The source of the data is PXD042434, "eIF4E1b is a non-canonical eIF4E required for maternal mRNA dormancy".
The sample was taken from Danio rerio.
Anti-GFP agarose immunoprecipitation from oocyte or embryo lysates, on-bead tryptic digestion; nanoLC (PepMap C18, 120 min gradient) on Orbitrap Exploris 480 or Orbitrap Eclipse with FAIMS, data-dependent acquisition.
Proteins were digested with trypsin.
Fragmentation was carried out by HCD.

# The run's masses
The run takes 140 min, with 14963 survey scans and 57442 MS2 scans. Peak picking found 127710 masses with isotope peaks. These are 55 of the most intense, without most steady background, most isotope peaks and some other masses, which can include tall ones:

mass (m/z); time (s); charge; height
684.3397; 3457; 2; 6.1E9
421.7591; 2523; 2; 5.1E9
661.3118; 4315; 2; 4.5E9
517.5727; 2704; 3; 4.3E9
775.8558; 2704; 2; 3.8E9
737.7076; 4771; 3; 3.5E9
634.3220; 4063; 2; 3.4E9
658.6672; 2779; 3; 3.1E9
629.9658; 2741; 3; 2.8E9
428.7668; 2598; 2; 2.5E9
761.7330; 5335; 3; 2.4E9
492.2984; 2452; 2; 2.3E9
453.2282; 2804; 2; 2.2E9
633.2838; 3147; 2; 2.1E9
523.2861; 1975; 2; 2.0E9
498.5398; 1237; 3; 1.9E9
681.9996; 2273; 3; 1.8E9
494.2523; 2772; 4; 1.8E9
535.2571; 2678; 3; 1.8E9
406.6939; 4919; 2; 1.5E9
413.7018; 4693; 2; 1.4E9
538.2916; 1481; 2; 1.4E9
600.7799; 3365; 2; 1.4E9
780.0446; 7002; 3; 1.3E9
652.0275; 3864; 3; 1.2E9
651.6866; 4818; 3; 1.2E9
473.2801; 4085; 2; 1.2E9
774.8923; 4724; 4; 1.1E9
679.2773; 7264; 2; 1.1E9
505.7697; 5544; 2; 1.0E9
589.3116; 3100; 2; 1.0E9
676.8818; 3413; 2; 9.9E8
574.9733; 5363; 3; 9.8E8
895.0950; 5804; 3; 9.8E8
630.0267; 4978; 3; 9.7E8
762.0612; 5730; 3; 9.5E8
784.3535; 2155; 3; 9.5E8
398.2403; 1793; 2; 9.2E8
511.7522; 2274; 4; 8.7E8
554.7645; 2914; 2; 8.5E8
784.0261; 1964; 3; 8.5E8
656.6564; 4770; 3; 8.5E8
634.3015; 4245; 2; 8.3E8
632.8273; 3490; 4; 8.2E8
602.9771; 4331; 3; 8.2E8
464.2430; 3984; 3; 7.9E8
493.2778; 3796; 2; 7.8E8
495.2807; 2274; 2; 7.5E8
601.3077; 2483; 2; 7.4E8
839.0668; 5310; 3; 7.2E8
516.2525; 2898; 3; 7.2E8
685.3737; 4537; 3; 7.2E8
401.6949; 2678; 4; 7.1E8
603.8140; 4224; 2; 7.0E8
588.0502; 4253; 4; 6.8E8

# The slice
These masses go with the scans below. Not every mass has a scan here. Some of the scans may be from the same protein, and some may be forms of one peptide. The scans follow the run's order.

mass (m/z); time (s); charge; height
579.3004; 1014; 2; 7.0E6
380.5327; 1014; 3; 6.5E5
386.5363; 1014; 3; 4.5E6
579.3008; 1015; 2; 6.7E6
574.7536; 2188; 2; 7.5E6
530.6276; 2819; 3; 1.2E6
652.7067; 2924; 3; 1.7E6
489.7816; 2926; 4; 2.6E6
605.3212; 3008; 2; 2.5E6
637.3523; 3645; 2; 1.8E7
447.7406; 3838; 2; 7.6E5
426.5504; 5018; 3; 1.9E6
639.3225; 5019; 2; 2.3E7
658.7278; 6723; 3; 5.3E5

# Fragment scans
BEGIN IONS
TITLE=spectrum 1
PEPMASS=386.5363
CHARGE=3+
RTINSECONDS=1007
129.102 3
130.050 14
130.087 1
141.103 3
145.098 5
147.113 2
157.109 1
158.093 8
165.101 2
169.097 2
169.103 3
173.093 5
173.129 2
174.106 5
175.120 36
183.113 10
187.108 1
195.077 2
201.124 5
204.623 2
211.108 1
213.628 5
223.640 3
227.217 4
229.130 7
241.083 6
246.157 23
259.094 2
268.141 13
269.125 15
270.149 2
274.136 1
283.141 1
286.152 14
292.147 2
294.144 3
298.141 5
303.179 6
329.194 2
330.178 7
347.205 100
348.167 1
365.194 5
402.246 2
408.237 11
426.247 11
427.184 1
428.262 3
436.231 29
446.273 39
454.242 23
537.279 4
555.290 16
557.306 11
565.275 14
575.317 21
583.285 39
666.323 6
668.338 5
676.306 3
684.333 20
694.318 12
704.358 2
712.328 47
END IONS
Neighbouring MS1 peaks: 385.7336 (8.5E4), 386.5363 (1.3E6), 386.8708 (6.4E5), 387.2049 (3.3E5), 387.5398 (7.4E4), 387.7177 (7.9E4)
Assigned peaks: 141.10 (int(PA-CO)); 145.10 (int(TA-CO)); 157.11 (y1-H2O); 158.09 (y1-NH3); 165.10 (y3-H2O^2); 169.10 (int(PA)); 173.09 (int(TA)); 173.13 (int(VT-CO)); 174.11 (y3^2); 175.12 (y1); 183.11 (int(VT-H2O)); 201.12 (int(VT)); 223.64 (y4^2); 229.13 (y2-NH3); 241.08 (int(EE-H2O)); 246.16 (y2); 259.09 (int(EE)); 268.14 (b2-H2O); 269.13 (b2-NH3); 283.14 (b5-H2O^2); 286.15 (b2); 292.15 (b5^2); 298.14 (int(PAE)); 329.19 (y3-H2O); 330.18 (y3-NH3); 347.21 (y3); 365.19 (b3-H2O); 426.25 (a4); 427.18 (int(PAEE)); 428.26 (y4-H2O); 436.23 (b4-H2O); 446.27 (y4); 454.24 (b4); 555.29 (a5); 557.31 (y5-H2O); 565.28 (b5-H2O); 575.32 (y5); 583.29 (b5); 684.33 (a6); 694.32 (b6-H2O); 704.36 (y6); 712.33 (b6)
Assignment: ERPAEEVTAR, 0.99

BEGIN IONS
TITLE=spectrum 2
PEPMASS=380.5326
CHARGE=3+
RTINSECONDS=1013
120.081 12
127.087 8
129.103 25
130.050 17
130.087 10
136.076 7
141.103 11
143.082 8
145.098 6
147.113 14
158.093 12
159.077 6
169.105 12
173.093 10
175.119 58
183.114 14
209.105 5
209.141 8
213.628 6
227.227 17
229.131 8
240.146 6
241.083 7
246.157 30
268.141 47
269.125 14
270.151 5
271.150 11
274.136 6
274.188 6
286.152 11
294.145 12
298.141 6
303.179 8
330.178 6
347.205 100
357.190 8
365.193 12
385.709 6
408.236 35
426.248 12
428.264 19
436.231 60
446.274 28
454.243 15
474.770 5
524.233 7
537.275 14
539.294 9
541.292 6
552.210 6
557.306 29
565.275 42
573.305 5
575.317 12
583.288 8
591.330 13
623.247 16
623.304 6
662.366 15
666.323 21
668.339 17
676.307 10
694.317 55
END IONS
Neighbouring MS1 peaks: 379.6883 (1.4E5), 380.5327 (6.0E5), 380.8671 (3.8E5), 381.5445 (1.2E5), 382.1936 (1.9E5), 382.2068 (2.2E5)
Compared with scan 1, the neutral mass is about 18.01 Da lighter. The peaks in common include that scan's b2, b4, b5, y1, y2, y3 and y4. Shifted by that mass: that scan's b6 to 694.32, y5 to 557.31.
Assigned peaks: 145.10 (int(TA-CO)); 158.09 (y1-NH3); 173.09 (int(TA)); 175.12 (y1); 229.13 (y2-NH3); 241.08 (int(EE(-h2o))); 246.16 (y2); 268.14 (b2-H2O); 269.13 (b2-NH3); 270.15 (y5-H2O^2); 286.15 (b2); 298.14 (int(PAE)); 330.18 (y3-NH3); 347.21 (y3); 365.19 (b3-H2O); 426.25 (a4); 428.26 (y4-H2O); 436.23 (b4-H2O); 446.27 (y4); 454.24 (b4); 539.29 (y5-H2O); 557.31 (y5); 565.28 (b5-H2O); 583.29 (b5); 666.32 (a6); 668.34 (y6-H2O); 676.31 (b6-H2O); 694.32 (b6)
Assignment: ERPAEE(-h2o)VTAR, 0.80; or ERPAE(-h2o)EVTAR, 0.10

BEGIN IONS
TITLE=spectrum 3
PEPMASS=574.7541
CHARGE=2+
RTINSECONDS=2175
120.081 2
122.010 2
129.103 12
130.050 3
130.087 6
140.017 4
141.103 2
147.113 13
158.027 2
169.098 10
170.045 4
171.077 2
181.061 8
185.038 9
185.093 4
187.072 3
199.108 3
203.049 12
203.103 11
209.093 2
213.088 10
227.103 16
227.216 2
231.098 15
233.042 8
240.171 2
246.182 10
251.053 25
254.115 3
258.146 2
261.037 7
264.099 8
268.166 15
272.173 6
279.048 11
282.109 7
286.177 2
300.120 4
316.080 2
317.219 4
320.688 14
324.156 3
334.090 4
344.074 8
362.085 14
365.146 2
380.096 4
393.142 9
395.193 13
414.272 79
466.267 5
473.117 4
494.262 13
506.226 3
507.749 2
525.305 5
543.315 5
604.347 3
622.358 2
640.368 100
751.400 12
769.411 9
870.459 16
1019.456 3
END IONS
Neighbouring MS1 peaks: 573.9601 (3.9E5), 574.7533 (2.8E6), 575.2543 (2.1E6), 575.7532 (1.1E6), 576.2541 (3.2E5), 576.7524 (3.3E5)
Assigned peaks: 129.10 (y1-H2O); 130.09 (y1-NH3); 141.10 (int(PA-CO)); 147.11 (y1); 169.10 (int(PA)); 199.11 (int(EP-CO)); 203.10 (int(TE-CO)); 209.09 (int(EP-H2O)); 213.09 (int(TE-H2O)); 227.10 (int(EP)); 231.10 (int(TE)); 246.18 (y2); 251.05 (a2); 261.04 (b2-H2O); 268.17 (int(PAV)); 279.05 (b2); 317.22 (y3); 320.69 (y6^2); 324.16 (int(PEP)); 362.09 (b3-H2O); 380.10 (b3); 395.19 (int(PEPA)); 414.27 (y4); 494.26 (int(PEPAV)); 525.31 (y5-H2O); 543.32 (y5); 622.36 (y6-H2O); 640.37 (y6); 751.40 (y7-H2O); 769.41 (y7); 870.46 (y8); 1019.46 (y9)
Assignment: EC[+45.9877]TEPEPAVK, 0.90

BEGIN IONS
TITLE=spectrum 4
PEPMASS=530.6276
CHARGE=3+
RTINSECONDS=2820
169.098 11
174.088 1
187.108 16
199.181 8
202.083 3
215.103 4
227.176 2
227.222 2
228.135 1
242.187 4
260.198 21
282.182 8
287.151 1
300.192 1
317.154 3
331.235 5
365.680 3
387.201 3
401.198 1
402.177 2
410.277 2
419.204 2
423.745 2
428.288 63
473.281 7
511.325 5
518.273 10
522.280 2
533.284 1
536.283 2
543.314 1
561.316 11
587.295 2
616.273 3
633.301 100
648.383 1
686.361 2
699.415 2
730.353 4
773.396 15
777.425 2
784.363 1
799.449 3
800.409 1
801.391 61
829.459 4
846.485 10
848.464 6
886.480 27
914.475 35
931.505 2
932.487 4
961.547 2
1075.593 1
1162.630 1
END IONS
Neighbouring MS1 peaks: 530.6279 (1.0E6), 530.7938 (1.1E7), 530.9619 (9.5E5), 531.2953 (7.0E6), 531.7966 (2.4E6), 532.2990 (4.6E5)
Assigned peaks: 199.18 (a2); 227.18 (b2); 242.19 (y2-H2O); 260.20 (y2); 511.33 (y5); 648.38 (y6); 777.43 (y7); 848.46 (y8); 961.55 (y9); 1075.59 (y10); 1162.63 (y11)
Assignment: LLNSSNIAEHPGPLK, 0.90
Probably mixed in: DVFRDPALK, charge 2, m/z 530.79; its peaks: 215.10 (b2); 331.24 (y3); 428.29 (y4); 518.27 (b4); 543.31 (y5); 633.30 (b5); 699.42 (y6); 730.35 (b6); 801.39 (b7); 846.49 (y7); 914.48 (b8)

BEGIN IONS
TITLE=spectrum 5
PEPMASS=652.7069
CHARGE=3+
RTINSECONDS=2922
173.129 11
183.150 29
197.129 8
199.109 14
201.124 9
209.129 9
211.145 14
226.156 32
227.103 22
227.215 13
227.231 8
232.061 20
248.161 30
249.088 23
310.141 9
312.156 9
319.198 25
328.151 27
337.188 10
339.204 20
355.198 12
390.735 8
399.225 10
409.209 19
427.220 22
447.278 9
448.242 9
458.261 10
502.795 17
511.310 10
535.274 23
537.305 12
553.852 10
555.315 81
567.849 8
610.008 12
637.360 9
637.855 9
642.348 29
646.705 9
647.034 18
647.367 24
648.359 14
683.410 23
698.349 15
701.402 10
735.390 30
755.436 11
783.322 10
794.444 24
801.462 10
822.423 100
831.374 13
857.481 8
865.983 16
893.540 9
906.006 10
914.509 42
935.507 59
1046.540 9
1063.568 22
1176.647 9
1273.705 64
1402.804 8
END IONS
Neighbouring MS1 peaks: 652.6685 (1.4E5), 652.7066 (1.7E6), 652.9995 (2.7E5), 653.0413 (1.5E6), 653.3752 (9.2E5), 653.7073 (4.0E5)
Assigned peaks: 173.13 (int(TV-CO)); 183.15 (int(PL-CO)); 199.11 (int(PE-CO)); 201.12 (int(TV)); 209.13 (b2-NH3); 211.15 (int(PL)); 226.16 (b2); 227.10 (int(PE)); 248.16 (y2); 310.14 (int(PET-H2O)); 319.20 (y3); 328.15 (int(PET)); 337.19 (b3-H2O); 339.20 (int(PLQ)); 355.20 (b3); 390.74 (b7^2); 427.22 (int(PETV)); 447.28 (b8^2); 448.24 (y4); 458.26 (int(ETVK)); 502.80 (b9-NH3^2); 511.31 (b9^2); 535.27 (y5); 537.31 (b5-H2O); 555.32 (b5); 567.85 (b10^2); 610.01 (y17^3); 637.36 (y12^2); 646.71 (prec-H2O^3); 647.03 (prec-NH3^3); 647.37 (prec-NH3^3 iso1); 648.36 (y6); 683.41 (b6); 701.40 (y13^2); 735.39 (y7); 801.46 (y15^2); 822.42 (y8); 865.98 (y16^2); 893.54 (b8); 914.51 (y17^2); 935.51 (y9); 1046.54 (y10-NH3); 1063.57 (y10); 1176.65 (y11); 1273.71 (y12)
Assignment: KPETVKPLQISSLSEATK, 0.99

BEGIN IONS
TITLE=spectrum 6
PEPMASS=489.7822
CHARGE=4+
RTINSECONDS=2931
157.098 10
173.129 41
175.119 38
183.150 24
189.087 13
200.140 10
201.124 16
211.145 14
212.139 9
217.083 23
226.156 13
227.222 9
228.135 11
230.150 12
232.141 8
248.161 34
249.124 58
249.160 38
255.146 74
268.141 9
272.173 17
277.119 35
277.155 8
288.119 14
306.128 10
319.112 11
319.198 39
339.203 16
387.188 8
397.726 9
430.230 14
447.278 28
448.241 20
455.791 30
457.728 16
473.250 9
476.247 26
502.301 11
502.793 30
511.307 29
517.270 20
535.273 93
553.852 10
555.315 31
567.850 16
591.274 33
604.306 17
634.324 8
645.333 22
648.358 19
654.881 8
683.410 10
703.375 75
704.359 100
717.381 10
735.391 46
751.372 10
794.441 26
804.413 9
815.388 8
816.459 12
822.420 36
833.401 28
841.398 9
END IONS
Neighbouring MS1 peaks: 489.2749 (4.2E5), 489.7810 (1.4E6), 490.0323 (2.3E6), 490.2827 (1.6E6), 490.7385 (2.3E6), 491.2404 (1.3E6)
The same neutral mass as scan 5, at another charge and at about the same time. Shared peaks include that scan's b10^2, y2, y3, y4, y5, y6, y7 and y8.
Assigned peaks: 226.16 (b2); 230.15 (y2-H2O); 248.16 (y2); 268.14 (y5^2); 288.12 (int(SEA)); 319.20 (y3); 339.20 (int(PLQ)); 430.23 (y4-H2O); 447.28 (b8^2); 448.24 (y4); 502.30 (b9-H2O^2); 502.79 (b9-NH3^2); 511.31 (b9^2); 535.27 (y5); 555.32 (b5); 567.85 (b10^2); 648.36 (y6); 654.88 (b12^2); 683.41 (b6); 717.38 (y7-H2O); 735.39 (y7); 804.41 (y8-H2O); 822.42 (y8)
Assignment: KPETVKPLQISSLSEATK, 0.99
Probably mixed in: FELDTAER, charge 2, m/z 490.74; its peaks: 175.12 (y1); 277.12 (b2); 476.25 (y4); 591.27 (y5); 704.36 (y6); 833.40 (y7)

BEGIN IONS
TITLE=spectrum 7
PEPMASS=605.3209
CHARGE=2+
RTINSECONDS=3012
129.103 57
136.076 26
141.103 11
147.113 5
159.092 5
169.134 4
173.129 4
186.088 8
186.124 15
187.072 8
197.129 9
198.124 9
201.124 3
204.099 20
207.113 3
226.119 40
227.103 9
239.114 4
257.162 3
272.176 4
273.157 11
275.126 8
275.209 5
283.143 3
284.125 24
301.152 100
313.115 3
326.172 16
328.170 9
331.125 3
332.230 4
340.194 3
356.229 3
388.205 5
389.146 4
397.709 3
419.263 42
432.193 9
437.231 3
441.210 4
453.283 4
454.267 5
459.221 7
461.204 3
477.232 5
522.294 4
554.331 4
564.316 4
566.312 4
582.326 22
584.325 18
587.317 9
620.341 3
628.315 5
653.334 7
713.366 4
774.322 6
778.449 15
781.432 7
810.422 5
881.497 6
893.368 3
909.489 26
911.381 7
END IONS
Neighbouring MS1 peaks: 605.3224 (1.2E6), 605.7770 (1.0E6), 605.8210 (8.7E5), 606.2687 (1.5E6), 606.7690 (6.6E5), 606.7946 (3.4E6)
Assigned peaks: 186.09 (y2-H2O); 187.07 (y2-NH3); 204.10 (y2); 257.16 (b3); 283.14 (y3-H2O); 284.13 (y3-NH3); 301.15 (y3); 326.17 (int(PEV)); 328.17 (int(PVM)); 340.19 (b7^2); 432.19 (y4); 454.27 (int(KPEV)); 522.29 (int(PEVPV)); 554.33 (a6); 564.32 (b6-H2O); 582.33 (b6); 628.32 (y6); 653.33 (int(PEVPVM)); 778.45 (b8); 881.50 (a9); 909.49 (b9)
Assignment: GAKPEVPVMPQG, 0.98

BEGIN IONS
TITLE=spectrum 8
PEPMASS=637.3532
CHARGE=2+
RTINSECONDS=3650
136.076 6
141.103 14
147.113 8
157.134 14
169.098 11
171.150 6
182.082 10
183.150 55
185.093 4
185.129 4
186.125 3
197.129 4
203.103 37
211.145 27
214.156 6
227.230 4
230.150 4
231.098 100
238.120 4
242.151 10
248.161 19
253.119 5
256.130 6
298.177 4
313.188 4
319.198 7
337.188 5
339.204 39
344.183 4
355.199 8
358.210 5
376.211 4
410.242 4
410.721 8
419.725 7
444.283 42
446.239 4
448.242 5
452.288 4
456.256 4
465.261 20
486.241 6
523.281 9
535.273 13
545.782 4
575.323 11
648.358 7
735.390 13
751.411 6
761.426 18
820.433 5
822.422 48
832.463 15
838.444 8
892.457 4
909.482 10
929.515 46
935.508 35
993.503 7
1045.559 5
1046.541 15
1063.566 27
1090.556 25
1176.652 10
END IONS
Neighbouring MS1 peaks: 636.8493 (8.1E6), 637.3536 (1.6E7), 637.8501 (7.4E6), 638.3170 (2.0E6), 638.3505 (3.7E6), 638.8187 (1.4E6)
Compared with scan 5, this peptide measures about 682.41 Da lighter. The peaks in common include scan 5's y4, y5, y6, y7, y8, y9, y10 and y11.
Assigned peaks: 147.11 (y1); 183.15 (a2); 211.15 (b2); 230.15 (y2-H2O); 248.16 (y2); 319.20 (y3); 339.20 (b3); 448.24 (y4); 452.29 (b4); 523.28 (y10-H2O^2); 535.27 (y5); 648.36 (y6); 735.39 (y7); 822.42 (y8); 935.51 (y9); 1045.56 (y10-H2O); 1046.54 (y10-NH3); 1063.57 (y10); 1176.65 (y11)
Assignment: PLQISSLSEATK, 0.99

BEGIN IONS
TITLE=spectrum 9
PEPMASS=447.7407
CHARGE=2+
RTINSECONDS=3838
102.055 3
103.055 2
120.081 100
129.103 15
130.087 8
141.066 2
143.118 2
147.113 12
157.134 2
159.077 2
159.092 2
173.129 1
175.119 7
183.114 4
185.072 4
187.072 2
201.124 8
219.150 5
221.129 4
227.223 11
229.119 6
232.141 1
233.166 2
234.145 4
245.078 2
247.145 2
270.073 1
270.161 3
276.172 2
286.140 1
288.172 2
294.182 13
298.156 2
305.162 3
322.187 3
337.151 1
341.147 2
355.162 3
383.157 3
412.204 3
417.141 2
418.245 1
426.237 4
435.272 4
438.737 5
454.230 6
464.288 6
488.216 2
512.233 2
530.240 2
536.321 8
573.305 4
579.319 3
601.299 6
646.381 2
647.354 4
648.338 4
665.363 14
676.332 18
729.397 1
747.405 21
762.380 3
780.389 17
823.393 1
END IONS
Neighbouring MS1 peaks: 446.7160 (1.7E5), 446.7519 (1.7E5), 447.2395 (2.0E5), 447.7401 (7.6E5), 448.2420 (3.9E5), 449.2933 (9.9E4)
Assigned peaks: 120.08 (F immonium); 129.10 (y1-H2O); 130.09 (y1-NH3); 147.11 (y1); 219.15 (a2); 247.15 (b2); 276.17 (y2-H2O); 286.14 (int(DGI)); 288.17 (a3); 294.18 (y2); 298.16 (b3-H2O); 341.15 (int(VS(-h2o)DG)); 355.16 (int(S(-h2o)DGI)); 438.74 (prec-H2O^2); 464.29 (y4); 488.22 (b5); 573.31 (a6); 579.32 (y5); 601.30 (b6); 648.34 (y6); 729.40 (y7-H2O); 747.41 (y7)
Assignment: FVS(-h2o)DGIFK, 0.90

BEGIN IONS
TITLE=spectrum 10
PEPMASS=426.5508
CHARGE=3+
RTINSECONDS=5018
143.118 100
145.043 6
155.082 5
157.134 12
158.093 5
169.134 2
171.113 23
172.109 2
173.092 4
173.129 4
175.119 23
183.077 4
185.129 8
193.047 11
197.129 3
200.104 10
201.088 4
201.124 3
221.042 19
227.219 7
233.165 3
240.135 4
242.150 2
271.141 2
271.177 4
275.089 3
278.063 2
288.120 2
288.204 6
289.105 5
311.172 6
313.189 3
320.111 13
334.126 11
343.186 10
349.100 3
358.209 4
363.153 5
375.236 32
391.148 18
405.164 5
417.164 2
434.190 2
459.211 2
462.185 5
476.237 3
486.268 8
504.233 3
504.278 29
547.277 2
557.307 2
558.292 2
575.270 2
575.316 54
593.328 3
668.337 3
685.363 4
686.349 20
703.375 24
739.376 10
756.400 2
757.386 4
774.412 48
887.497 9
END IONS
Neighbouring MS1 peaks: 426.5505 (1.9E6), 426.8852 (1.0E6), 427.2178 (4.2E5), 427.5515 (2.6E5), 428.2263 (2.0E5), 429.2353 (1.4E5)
Assigned peaks: 143.12 (a2); 157.13 (int(AI-CO)); 158.09 (y1-NH3); 171.11 (b2); 172.11 (int(AQ-CO)); 173.09 (int(AE-CO)); 173.13 (int(SL-CO)); 175.12 (y1); 183.08 (int(AE-H2O)); 185.13 (int(AI)); 193.05 (int(C[+45.9877]A-CO)); 200.10 (int(AQ)); 201.09 (int(AE)); 201.12 (int(SL)); 221.04 (int(C[+45.9877]A)); 271.14 (int(AQA)); 271.18 (y2-NH3); 288.12 (int(AES)); 288.20 (y2); 313.19 (int(IAQ)); 320.11 (b3); 334.13 (int(LC[+45.9877]A)); 343.19 (y6-H2O^2); 358.21 (y3-NH3); 363.15 (a4); 375.24 (y3); 391.15 (b4); 405.16 (int(C[+45.9877]AIA)); 476.24 (a5); 486.27 (y4-H2O); 504.23 (b5); 504.28 (y4); 547.28 (a6); 557.31 (y5-H2O); 558.29 (y5-NH3); 575.27 (b6); 575.32 (y5); 685.36 (y6-H2O); 686.35 (y6-NH3); 703.38 (y6); 756.40 (y7-H2O); 757.39 (y7-NH3); 774.41 (y7); 887.50 (y8)
Assignment: GLC[+45.9877]AIAQAESLR, 0.90

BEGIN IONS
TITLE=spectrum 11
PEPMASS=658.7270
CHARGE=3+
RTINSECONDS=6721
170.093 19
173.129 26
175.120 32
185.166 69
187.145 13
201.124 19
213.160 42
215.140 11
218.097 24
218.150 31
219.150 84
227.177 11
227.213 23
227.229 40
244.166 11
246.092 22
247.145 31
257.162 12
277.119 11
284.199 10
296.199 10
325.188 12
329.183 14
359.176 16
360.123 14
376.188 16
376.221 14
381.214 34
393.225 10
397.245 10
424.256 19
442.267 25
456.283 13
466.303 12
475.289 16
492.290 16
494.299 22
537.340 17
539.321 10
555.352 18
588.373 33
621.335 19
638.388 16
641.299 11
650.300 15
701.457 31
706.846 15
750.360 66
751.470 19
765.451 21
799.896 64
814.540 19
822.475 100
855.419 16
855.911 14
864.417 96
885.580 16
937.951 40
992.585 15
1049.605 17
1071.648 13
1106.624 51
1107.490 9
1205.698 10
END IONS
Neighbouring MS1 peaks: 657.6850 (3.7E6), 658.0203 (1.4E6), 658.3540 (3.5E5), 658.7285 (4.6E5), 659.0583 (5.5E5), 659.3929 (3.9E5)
Assigned peaks: 185.17 (a2); 201.12 (y2-NH3); 213.16 (b2); 218.15 (y2); 284.20 (b3); 329.18 (int(VAAS)); 381.21 (y3); 424.26 (b5-H2O); 442.27 (b5); 494.30 (y4); 537.34 (b6-H2O); 555.35 (b6); 751.47 (b8-H2O); 765.45 (y7); 822.48 (y8); 992.59 (y10); 1049.61 (y11); 1106.62 (y12); 1205.70 (y13)
Assignment: IVAASLLTVGGGLGGTILYAK, 0.99

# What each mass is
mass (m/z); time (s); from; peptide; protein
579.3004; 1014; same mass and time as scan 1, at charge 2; ERPAEEVTAR; immt
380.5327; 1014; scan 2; ERPAEE(-h2o)VTAR (site uncertain); immt
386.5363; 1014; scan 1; ERPAEEVTAR; immt
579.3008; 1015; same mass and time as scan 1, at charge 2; ERPAEEVTAR; immt
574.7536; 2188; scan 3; EC[+45.9877]TEPEPAVK; immt
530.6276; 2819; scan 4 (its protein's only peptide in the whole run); LLNSSNIAEHPGPLK; cnot10 (rests on one peptide)
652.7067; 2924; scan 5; KPETVKPLQISSLSEATK; immt
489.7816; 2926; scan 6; KPETVKPLQISSLSEATK; immt
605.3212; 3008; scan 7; GAKPEVPVMPQG; rps3
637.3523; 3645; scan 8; PLQISSLSEATK; immt
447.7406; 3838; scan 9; FVS(-h2o)DGIFK; rps3
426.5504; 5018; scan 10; GLC[+45.9877]AIAQAESLR; rps3
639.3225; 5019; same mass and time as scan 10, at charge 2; GLC[+45.9877]AIAQAESLR; rps3
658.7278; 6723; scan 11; IVAASLLTVGGGLGGTILYAK; immt

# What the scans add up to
- Scans 1, 2, 3, 5, 6, 8 and 11: 5 peptides of MICOS complex subunit MIC60 (immt, Q6PFS4). These scans cover residues 45-65, 102-119 and 195-214 of its 757 residues.
- Scans 7, 9 and 10: 3 peptides of DNA-(apurinic or apyrimidinic site) lyase (rps3, Q7ZVD9). These scans cover residues 11-18, 95-106 and 228-239 of its 245 residues.